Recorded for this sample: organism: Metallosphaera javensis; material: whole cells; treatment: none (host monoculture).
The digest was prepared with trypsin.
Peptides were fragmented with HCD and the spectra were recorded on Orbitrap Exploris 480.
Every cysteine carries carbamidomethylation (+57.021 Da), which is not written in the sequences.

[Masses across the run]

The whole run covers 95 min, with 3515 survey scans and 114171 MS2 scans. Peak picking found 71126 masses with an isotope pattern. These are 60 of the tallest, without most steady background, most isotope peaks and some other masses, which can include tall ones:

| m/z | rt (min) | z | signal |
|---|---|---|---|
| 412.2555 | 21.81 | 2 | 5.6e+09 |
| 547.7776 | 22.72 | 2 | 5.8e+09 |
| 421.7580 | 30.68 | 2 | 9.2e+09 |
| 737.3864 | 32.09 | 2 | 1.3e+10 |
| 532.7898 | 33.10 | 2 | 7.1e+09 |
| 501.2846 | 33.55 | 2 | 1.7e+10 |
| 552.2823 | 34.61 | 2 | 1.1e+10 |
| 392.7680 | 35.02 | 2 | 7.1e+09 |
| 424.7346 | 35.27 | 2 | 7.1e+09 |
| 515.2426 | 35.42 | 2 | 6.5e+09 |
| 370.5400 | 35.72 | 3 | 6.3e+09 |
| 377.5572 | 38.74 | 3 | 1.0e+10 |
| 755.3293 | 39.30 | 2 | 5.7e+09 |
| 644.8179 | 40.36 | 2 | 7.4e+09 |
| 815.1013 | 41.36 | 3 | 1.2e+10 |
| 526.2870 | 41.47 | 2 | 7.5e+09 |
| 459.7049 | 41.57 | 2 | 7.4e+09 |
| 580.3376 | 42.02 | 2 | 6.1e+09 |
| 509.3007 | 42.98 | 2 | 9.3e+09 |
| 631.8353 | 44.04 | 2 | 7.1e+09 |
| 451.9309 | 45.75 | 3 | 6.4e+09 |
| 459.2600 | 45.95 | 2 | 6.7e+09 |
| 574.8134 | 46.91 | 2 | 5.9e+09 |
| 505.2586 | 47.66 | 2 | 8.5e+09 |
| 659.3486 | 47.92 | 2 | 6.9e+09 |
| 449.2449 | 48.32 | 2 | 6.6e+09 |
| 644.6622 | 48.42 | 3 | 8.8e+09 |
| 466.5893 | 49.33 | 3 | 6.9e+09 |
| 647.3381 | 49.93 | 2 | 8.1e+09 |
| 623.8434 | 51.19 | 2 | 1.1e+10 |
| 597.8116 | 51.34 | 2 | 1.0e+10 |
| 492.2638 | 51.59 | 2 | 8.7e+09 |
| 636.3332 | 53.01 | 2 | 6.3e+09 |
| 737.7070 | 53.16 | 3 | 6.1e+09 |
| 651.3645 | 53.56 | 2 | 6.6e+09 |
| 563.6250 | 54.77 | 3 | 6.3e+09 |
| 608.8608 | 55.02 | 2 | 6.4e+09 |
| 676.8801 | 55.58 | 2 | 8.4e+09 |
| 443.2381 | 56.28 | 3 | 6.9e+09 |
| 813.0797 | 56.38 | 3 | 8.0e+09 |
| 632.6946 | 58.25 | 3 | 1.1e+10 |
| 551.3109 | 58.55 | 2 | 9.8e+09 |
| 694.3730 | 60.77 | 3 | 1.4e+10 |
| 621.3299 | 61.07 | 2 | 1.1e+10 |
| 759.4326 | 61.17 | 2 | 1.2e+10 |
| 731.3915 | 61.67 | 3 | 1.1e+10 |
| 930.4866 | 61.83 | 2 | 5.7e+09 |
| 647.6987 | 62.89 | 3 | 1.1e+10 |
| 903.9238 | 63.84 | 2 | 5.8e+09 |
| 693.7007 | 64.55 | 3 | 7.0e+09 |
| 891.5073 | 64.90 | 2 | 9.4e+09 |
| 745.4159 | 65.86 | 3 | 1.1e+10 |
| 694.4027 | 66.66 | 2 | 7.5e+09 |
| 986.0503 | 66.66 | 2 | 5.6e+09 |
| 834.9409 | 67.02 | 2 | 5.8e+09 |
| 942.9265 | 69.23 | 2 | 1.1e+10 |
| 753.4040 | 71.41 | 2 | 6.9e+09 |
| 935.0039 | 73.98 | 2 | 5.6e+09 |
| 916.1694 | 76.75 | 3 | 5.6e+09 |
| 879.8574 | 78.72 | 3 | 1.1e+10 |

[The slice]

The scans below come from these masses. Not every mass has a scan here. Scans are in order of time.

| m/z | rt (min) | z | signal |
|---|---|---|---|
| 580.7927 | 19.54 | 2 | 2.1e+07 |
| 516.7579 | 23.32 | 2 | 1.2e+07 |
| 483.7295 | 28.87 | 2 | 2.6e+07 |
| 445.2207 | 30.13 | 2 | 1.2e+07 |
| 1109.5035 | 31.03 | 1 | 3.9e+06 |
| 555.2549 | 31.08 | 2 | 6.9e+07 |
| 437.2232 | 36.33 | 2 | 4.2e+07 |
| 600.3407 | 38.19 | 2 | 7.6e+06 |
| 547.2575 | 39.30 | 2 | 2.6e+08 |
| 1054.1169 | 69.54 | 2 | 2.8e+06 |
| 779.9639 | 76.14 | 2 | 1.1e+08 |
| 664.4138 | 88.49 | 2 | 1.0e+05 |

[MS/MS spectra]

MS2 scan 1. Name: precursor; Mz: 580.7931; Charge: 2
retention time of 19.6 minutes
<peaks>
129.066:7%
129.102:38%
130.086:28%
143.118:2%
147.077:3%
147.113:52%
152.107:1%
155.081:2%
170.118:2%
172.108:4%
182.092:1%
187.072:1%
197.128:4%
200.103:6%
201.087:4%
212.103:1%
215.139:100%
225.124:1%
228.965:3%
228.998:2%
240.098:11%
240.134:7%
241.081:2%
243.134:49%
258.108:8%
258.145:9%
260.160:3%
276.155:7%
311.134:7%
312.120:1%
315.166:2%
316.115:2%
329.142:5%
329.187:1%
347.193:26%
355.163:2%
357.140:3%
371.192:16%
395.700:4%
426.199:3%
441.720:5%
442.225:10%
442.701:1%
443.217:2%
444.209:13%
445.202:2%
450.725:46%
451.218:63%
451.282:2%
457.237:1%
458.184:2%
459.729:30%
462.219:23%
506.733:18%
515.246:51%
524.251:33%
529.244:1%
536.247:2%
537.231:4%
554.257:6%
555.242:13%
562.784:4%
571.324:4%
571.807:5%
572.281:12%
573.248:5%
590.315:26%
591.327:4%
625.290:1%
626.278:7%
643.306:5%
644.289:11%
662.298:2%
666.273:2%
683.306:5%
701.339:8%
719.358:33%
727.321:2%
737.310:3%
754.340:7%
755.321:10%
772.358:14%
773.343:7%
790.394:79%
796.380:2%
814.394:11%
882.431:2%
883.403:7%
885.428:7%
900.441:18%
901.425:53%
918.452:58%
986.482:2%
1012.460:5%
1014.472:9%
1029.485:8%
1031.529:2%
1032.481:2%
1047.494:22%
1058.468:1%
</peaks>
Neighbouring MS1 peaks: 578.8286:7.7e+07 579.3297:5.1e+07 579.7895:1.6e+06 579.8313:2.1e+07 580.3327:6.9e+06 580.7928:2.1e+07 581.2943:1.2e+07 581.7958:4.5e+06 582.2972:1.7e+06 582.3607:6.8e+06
Peak assignments: y1 at 147.113; y2 at 276.155; y3 at 347.193; y4 at 462.219; y5 at 590.315; y6 at 719.358; y7 at 790.394; y7²⁺ at 395.700; y8 at 918.452; y8²⁺ at 459.729; y9 at 1047.494; y9²⁺ at 524.251; b2 at 243.134; b3 at 371.192; b4 at 442.225; b7 at 814.394; b8 at 885.428; b8²⁺ at 443.217; b9 at 1014.472; y1-H2O at 129.102; y1-NH3 at 130.086; y2-H2O at 258.145; y4-H2O at 444.209; y8-H2O at 900.441; y8-NH3 at 901.425; y8-H2O²⁺ at 450.725; y8-NH3²⁺ at 451.218; y9-H2O at 1029.485; y9-H2O²⁺ at 515.246; b2-H2O at 225.124; b7-H2O at 796.380; a2 at 215.139; a9 at 986.482; precursor-NH3²⁺ at 572.281; int(QA-CO) at 172.108; int(DA) at 187.072; int(QA) at 200.103; int(AE) at 201.087; int(EQ-H2O) at 240.098; int(EQ) at 258.108; int(KDA) at 315.166; int(DAE) at 316.115; int(QAEK) at 457.237
Top hit: LEQAEKDAEK - confident, 99%

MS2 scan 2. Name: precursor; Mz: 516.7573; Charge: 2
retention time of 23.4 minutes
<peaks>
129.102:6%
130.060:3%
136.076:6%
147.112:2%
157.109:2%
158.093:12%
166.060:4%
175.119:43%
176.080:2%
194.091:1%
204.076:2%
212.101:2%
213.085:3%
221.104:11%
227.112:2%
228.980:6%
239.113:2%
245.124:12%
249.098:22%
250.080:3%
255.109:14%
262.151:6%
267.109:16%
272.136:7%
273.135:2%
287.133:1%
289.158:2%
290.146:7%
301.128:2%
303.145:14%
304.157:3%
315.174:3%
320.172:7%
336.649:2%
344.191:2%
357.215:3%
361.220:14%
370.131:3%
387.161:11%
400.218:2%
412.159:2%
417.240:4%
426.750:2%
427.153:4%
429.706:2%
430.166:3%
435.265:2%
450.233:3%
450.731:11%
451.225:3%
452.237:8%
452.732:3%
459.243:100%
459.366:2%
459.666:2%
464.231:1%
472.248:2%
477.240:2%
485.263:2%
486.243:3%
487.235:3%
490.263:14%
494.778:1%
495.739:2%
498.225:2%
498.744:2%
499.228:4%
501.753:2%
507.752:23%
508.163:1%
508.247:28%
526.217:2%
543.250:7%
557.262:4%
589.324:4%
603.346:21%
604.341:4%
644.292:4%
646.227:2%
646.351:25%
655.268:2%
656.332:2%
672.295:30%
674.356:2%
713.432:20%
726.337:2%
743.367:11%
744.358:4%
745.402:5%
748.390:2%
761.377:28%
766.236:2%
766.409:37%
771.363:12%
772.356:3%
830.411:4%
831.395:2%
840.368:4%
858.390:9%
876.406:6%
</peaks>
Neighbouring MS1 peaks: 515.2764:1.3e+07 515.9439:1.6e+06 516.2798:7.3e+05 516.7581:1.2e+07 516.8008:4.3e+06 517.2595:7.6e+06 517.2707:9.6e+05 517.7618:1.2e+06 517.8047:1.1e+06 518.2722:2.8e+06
Peak assignments: no assignments
Top hit: unknown

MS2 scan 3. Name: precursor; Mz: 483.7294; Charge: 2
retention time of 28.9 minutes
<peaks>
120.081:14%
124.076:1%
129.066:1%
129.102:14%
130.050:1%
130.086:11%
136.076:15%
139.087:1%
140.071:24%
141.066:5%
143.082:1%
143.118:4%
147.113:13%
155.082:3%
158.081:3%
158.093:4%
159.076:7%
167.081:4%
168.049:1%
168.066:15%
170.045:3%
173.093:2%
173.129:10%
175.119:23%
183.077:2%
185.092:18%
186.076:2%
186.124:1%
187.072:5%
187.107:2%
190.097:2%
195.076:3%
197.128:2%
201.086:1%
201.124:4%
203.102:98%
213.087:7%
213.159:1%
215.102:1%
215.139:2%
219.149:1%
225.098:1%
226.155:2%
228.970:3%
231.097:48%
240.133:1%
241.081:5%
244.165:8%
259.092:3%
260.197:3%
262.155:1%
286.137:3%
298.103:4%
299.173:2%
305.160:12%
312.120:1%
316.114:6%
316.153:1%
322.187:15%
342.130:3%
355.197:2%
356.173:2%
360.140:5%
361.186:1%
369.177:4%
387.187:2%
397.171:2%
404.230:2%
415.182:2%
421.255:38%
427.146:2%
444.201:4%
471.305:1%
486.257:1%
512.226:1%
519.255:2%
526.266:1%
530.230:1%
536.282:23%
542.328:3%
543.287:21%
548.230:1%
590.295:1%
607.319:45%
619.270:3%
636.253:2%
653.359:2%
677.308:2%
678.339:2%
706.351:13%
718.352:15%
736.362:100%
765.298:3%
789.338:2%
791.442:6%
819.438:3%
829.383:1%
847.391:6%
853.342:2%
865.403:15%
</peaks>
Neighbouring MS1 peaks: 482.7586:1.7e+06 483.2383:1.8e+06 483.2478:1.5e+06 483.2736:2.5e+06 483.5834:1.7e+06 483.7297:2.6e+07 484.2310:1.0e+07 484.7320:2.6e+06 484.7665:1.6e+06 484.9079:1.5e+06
Peak assignments: y1 at 175.119; y2 at 322.187; y3 at 421.255; y4 at 536.282; y5 at 607.319; y6 at 736.362; y7 at 865.403; b2 at 231.097; b3 at 360.140; y1-NH3 at 158.093; y2-NH3 at 305.160; y3-NH3 at 404.230; y4-NH3 at 519.255; y5-NH3 at 590.295; y6-H2O at 718.352; y7-H2O at 847.391; b2-H2O at 213.087; b3-H2O at 342.130; a2 at 203.102; int(AD-CO) at 159.076; int(EA-CO) at 173.093; int(EA-H2O) at 183.077; int(AD) at 187.072; int(DV-CO) at 187.107; int(EA) at 201.086; int(DV) at 215.102; int(EE-H2O) at 241.081; int(EE) at 259.092; int(ADV) at 286.137; int(EAD-H2O) at 298.103; int(EAD) at 316.114; int(EADV) at 415.182; immonium F at 120.081
Top hit: TEEADVFR - confident, 99%

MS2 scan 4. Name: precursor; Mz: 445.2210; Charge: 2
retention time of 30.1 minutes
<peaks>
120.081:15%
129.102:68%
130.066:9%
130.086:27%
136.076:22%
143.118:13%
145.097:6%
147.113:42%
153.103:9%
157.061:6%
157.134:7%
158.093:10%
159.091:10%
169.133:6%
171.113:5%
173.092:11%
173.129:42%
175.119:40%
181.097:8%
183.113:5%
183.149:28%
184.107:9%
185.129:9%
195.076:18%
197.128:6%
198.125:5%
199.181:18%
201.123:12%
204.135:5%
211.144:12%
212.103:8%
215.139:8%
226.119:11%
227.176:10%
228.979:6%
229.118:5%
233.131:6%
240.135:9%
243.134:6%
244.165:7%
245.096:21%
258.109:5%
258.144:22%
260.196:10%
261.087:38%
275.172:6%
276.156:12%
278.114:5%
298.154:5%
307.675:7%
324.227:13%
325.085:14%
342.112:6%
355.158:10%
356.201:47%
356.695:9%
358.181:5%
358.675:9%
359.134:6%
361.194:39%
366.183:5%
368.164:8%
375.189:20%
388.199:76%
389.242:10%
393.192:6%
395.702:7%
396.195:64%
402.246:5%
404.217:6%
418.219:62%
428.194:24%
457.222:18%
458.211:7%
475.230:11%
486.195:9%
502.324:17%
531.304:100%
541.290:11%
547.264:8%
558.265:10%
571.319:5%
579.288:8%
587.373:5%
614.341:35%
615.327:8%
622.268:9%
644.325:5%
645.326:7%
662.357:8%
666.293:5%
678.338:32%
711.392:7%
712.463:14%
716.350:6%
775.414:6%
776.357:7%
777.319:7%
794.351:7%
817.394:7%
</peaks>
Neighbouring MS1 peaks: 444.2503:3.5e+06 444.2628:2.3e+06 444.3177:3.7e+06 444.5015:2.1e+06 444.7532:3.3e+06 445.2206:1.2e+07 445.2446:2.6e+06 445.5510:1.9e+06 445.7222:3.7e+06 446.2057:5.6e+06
Peak assignments: y1 at 175.119; y2 at 361.194; y3 at 418.219; y4 at 531.304; y5 at 678.338; y6²⁺ at 388.199; b2 at 212.103; b3 at 359.134; y1-NH3 at 158.093; y5-CH4SO at 614.341; y6-CH4SO at 711.392; y6-CH4SO²⁺ at 356.201; b2-NH3 at 195.076; b3-NH3 at 342.112; a2 at 184.107; int(PM[Oxidation]I) at 358.181; immonium W at 159.091
Top hit: NPM[Oxidation]IGWR - confident, 99%

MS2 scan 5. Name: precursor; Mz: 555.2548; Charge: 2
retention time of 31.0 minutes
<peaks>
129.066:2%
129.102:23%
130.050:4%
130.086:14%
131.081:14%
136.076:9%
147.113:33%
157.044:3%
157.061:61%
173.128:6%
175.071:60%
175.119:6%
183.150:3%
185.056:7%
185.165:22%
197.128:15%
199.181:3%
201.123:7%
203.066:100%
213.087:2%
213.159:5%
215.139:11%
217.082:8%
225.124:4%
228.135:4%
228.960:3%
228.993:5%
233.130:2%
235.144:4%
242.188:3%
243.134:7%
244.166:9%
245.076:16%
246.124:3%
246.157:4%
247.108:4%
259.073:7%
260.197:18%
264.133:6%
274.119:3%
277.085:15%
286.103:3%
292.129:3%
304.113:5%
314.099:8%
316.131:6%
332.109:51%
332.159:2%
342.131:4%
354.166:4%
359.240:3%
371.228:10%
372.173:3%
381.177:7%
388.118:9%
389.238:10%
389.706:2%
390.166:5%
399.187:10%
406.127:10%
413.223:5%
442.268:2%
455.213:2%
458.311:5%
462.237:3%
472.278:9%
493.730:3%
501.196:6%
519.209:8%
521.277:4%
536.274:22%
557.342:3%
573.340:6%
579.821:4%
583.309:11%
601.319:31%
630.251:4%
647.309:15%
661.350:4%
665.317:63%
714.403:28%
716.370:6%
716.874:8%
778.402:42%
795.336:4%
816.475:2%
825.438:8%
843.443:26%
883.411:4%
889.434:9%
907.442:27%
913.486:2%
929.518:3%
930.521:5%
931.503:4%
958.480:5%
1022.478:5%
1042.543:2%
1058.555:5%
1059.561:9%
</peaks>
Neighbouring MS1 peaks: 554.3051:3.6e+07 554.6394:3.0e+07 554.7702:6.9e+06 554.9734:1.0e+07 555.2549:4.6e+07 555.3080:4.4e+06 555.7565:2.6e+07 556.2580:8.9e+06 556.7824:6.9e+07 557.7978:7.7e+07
Peak assignments: y1 at 147.113; y2 at 260.197; y3 at 389.238; y4 at 536.274; y5 at 665.317; y6 at 778.402; y6²⁺ at 389.706; y7 at 907.442; y8 at 1022.478; b2 at 203.066; b3 at 332.109; y1-H2O at 129.102; y1-NH3 at 130.086; y2-H2O at 242.188; y3-H2O at 371.228; y4-CH4SO at 472.278; y5-CH4SO at 601.319; y5-H2O at 647.309; y6-CH4SO at 714.403; y7-CH4SO at 843.443; y7-H2O at 889.434; b2-H2O at 185.056; b3-H2O at 314.099; a2 at 175.071; a3 at 304.113; int(EI-CO) at 215.139; int(DE-CO) at 217.082; int(EI-H2O) at 225.124; int(EI) at 243.134; int(DE) at 245.076; int(EM[Oxidation]-H2O) at 259.073; int(EM[Oxidation]) at 277.085; int(EIE-H2O) at 354.166; int(EIE) at 372.173; int(EM[Oxidation]E-H2O) at 388.118; int(IEM[Oxidation]) at 390.166; int(EM[Oxidation]E) at 406.127; int(EIEM[Oxidation]) at 519.209
Top hit: SDEIEM[Oxidation]ELK - confident, 99%

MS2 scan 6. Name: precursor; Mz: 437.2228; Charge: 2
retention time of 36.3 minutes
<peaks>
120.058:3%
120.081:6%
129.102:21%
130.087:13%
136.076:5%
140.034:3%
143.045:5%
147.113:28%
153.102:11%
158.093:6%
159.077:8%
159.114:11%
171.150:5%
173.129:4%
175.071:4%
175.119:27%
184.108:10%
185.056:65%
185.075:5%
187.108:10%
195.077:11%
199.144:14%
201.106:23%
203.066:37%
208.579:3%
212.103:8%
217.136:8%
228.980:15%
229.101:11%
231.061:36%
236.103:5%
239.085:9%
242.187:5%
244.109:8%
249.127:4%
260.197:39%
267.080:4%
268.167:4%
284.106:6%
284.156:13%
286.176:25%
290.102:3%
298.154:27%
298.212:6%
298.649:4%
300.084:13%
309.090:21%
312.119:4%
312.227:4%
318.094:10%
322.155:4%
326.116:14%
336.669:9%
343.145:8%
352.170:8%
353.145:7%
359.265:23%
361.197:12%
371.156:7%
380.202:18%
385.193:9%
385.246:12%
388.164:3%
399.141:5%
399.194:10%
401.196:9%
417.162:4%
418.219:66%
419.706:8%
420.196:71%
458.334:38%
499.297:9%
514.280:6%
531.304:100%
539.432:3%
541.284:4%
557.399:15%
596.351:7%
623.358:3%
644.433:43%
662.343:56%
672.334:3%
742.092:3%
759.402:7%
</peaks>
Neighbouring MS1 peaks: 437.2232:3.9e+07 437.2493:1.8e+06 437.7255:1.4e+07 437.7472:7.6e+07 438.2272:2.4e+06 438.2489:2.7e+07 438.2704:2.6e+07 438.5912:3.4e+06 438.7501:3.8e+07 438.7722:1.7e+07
Relative to scan 4, the neutral mass is about 16.00 Da lighter. Shared peaks include scan 4's b2, y1, y2, y3 and y4. Shifted by that mass, divided by the ion's charge: that scan's b3 to 343.145, y5 to 662.343, y6²⁺ to 380.202.
Peak assignments: y1 at 175.119; y2 at 361.197; y3 at 418.219; y4 at 531.304; y5 at 662.343; y6 at 759.402; y6²⁺ at 380.202; b2 at 212.103; b3 at 343.145; y1-NH3 at 158.093; y3-NH3 at 401.196; y4-NH3 at 514.280; b2-NH3 at 195.077; b3-NH3 at 326.116; a2 at 184.108
Top hit: NPMIGWR - confident, 99%

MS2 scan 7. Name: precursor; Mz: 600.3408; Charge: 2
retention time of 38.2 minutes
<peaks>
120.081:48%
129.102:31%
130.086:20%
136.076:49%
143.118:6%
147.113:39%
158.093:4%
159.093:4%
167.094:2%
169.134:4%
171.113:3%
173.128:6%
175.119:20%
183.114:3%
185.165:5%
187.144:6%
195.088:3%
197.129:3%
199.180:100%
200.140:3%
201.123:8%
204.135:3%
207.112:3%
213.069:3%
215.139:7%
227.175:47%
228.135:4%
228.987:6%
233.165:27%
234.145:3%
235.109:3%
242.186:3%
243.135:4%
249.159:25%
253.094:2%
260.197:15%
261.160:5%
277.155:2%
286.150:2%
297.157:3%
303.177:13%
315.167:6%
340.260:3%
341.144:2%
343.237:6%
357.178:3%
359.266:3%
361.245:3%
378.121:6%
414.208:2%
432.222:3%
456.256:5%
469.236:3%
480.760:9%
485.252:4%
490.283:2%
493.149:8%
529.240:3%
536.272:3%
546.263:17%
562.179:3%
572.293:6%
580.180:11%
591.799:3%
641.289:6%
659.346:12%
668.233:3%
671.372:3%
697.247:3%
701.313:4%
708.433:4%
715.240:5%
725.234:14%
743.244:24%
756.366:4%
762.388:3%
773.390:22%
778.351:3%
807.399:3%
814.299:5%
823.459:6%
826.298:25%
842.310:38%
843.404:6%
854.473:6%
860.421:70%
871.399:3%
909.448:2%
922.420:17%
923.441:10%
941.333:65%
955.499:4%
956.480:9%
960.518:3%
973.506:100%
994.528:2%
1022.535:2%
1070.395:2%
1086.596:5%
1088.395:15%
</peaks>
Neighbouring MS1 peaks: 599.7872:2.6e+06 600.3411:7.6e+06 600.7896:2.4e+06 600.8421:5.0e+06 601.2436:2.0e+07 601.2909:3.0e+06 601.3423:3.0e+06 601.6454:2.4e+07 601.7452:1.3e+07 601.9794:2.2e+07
Peak assignments: y1 at 175.119; y2 at 303.177; y3 at 432.222; y4 at 546.263; y5 at 659.346; y6 at 773.390; y7 at 860.421; y8 at 973.506; y9 at 1086.596; b2 at 227.175; b3 at 340.260; y1-NH3 at 158.093; y2-NH3 at 286.150; y3-H2O at 414.208; y4-NH3 at 529.240; y6-NH3 at 756.366; y8-H2O at 955.499; y8-NH3 at 956.480; a2 at 199.180; int(LSN-H2O) at 297.157; int(LSN) at 315.167; int(LNE) at 357.178
Top hit: LILSNLNEQR - confident, 99%

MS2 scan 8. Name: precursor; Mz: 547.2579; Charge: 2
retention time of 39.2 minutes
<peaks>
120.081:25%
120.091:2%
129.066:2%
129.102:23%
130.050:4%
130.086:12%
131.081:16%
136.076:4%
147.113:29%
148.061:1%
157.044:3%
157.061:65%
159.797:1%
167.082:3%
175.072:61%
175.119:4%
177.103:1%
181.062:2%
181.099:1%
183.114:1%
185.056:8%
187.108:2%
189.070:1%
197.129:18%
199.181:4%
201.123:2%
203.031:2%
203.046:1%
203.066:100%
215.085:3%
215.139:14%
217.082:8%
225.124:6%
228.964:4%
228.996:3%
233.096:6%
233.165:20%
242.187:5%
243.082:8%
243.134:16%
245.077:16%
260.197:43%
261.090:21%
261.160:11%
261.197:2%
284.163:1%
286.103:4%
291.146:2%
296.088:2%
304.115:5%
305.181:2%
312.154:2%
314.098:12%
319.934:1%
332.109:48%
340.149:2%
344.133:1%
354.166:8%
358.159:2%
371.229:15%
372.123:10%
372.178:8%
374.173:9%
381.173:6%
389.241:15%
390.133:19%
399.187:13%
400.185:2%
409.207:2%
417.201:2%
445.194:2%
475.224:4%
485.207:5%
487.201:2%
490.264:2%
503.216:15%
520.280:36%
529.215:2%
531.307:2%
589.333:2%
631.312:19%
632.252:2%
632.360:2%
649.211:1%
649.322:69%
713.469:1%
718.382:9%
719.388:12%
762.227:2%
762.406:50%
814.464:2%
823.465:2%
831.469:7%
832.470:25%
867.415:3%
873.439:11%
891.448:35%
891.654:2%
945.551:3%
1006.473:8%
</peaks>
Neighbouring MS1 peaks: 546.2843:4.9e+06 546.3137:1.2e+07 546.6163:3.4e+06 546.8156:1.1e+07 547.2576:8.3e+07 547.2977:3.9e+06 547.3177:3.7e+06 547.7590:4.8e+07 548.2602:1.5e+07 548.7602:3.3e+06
Compared with scan 5, the neutral mass is about 15.99 Da lighter. Shared peaks include that scan's b2, b3, y1, y2 and y3. Moved by the same mass: scan 5's y4 to 520.280, y5 to 649.322, y6 to 762.406, y7 to 891.448, y8 to 1006.473.
Peak assignments: y1 at 147.113; y2 at 260.197; y3 at 389.241; y4 at 520.280; y5 at 649.322; y6 at 762.406; y7 at 891.448; y8 at 1006.473; b2 at 203.066; b3 at 332.109; b4 at 445.194; y1-H2O at 129.102; y1-NH3 at 130.086; y2-H2O at 242.187; y3-H2O at 371.229; y5-H2O at 631.312; y7-H2O at 873.439; b2-H2O at 185.056; b3-H2O at 314.098; a2 at 175.072; a3 at 304.115; a4 at 417.201; int(EI-CO) at 215.139; int(DE-CO) at 217.082; int(EI-H2O) at 225.124; int(EM-CO) at 233.096; int(EM-H2O) at 243.082; int(EI) at 243.134; int(DE) at 245.077; int(EM) at 261.090; int(DEI-H2O) at 340.149; int(EIE-H2O) at 354.166; int(DEI) at 358.159; int(EME-H2O) at 372.123; int(EIE) at 372.178; int(IEM) at 374.173; int(EME) at 390.133; int(DEIE) at 487.201; int(EIEM) at 503.216
Top hit: SDEIEMELK - confident, 99%

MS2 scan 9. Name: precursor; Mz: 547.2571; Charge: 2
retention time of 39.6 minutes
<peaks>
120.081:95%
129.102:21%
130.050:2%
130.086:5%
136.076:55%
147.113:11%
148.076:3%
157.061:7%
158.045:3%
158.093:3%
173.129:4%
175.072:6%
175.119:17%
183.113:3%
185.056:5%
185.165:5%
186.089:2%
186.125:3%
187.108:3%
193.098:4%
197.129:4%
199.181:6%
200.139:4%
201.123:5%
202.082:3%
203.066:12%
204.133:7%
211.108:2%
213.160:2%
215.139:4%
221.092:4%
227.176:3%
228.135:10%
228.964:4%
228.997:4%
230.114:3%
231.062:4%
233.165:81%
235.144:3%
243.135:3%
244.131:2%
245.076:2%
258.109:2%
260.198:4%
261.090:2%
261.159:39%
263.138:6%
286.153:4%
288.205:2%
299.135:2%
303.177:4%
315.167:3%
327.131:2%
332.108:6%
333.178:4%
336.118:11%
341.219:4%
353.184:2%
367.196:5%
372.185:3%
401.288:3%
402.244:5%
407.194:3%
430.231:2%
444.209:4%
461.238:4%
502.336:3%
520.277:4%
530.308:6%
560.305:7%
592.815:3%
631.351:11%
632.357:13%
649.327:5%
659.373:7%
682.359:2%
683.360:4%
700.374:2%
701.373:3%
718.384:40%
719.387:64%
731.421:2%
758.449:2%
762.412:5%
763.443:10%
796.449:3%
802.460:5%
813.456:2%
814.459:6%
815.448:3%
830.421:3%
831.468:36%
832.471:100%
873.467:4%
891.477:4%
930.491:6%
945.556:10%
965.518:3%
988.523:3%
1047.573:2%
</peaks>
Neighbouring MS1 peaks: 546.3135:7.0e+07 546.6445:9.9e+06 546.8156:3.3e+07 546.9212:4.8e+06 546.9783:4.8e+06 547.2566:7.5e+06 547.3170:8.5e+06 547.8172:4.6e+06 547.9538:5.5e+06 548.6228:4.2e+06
Same precursor as scan 8 and at about the same time. The peaks in common include scan 8's b2, b3, y1, y2, y4, y5 and y6.
Peak assignments: y1 at 147.113; y2 at 260.198; y4 at 520.277; y5 at 649.327; y6 at 762.412; b2 at 203.066; b3 at 332.108; y1-H2O at 129.102; y1-NH3 at 130.086; b2-H2O at 185.056; a2 at 175.072
Top hit: SDEIEMELK - probable, 90%
Probably mixed in: FLLSTQVQR [z=2] - y1 at 175.119; b2 at 261.159; y2 at 303.177; y3 at 402.244; y4 at 530.308; y5 at 631.351; y6 at 718.384; y7 at 831.468

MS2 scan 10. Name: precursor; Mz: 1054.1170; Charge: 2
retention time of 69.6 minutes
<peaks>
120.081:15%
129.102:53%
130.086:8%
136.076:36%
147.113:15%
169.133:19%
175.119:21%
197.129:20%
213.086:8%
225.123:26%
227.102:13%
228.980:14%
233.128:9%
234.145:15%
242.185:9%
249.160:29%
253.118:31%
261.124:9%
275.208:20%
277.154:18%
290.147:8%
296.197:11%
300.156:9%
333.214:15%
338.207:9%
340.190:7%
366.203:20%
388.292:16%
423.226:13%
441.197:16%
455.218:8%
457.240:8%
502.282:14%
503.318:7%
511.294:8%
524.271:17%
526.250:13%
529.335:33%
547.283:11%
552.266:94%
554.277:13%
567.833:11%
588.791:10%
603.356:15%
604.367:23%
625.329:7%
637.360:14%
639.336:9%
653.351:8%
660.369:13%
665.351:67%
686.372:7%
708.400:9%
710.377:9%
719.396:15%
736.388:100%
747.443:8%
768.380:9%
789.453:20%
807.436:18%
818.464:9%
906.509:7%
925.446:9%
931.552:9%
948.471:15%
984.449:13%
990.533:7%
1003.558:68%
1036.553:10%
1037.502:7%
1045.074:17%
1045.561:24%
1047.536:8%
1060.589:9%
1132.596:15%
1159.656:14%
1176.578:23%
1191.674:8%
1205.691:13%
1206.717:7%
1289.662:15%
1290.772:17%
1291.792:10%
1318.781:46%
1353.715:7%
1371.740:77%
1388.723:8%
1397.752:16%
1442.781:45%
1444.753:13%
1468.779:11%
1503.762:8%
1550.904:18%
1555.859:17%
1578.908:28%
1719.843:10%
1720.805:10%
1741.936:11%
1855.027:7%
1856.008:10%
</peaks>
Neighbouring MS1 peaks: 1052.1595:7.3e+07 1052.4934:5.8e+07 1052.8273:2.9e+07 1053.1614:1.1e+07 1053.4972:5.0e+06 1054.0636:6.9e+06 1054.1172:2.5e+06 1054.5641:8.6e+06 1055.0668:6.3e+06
Peak assignments: no assignments
Top hit: not identified

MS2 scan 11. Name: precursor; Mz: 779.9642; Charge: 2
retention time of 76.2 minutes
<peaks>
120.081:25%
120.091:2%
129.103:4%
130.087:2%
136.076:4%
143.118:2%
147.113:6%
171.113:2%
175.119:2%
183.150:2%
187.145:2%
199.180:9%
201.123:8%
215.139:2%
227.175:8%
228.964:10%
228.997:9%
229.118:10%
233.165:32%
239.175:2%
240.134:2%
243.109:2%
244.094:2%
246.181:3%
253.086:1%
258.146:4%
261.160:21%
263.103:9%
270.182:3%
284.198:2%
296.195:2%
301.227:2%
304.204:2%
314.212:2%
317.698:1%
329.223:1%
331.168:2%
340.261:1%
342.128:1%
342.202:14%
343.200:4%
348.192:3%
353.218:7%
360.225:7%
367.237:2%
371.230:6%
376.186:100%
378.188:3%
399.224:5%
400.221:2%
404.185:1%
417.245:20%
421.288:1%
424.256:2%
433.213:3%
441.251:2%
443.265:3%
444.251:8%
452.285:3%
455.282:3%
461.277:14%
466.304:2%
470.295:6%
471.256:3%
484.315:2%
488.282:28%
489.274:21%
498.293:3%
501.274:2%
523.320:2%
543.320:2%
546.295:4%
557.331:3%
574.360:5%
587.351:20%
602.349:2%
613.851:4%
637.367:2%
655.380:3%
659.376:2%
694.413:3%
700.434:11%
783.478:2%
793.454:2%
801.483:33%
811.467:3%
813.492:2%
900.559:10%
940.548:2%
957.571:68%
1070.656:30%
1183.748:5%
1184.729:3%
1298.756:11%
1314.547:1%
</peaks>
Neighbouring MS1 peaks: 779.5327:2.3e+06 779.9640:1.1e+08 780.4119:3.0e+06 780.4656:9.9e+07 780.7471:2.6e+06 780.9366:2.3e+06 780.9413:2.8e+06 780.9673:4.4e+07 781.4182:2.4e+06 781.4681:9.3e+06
Peak assignments: y1 at 147.113; y2 at 246.181; y3 at 360.225; y4 at 417.245; y5 at 488.282; y6 at 587.351; y7 at 700.434; y8 at 801.483; y9 at 900.559; y10 at 957.571; y11 at 1070.656; y12 at 1183.748; y13 at 1298.756; b2 at 261.160; b3 at 376.186; b4 at 489.274; b5 at 602.349; b6 at 659.376; y1-H2O at 129.103; y1-NH3 at 130.087; y3-NH3 at 343.200; y4-NH3 at 400.221; y8-H2O at 783.478; y10-NH3 at 940.548; b4-H2O at 471.256; a2 at 233.165; a3 at 348.192; a4 at 461.277; a5 at 574.360; int(LG-CO) at 143.118; int(LG) at 171.113; int(TI-CO) at 187.145; int(LL-CO) at 199.180; int(VT) at 201.123; int(TI) at 215.139; int(LL) at 227.175; int(DL) at 229.118; int(GVT-H2O) at 240.134; int(AGN) at 243.109; int(GVT) at 258.146; int(FD) at 263.103; int(LGV) at 270.182; int(LLG) at 284.198; int(DLL) at 342.202; int(LGVT) at 371.230; int(DLLG) at 399.224; immonium F at 120.081
Top hit: LFDLLGVTIVAGNVK - confident, 99%

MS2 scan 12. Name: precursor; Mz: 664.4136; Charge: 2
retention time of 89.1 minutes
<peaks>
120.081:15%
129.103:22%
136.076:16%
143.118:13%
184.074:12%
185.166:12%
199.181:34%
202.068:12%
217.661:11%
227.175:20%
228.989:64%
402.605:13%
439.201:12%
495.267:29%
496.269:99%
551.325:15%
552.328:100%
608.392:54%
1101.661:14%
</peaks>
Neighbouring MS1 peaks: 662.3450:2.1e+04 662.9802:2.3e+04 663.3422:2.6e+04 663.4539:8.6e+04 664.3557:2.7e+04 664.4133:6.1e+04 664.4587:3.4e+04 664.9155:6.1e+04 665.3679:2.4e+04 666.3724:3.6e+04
Peak assignments: no assignments
Top hit: no peptide assigned

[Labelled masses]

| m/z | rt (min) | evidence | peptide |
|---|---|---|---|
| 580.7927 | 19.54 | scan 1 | LEQAEKDAEK |
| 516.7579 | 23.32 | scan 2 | unknown |
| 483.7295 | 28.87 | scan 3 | TEEADVFR |
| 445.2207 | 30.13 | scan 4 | NPM[Oxidation]IGWR |
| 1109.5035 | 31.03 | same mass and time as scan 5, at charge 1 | SDEIEM[Oxidation]ELK |
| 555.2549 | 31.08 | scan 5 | SDEIEM[Oxidation]ELK |
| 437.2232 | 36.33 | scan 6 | NPMIGWR |
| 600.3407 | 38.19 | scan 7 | LILSNLNEQR |
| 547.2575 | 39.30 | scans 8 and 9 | SDEIEMELK |
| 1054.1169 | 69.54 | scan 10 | unknown |
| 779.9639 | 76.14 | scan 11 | LFDLLGVTIVAGNVK |
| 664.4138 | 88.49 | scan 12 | unknown |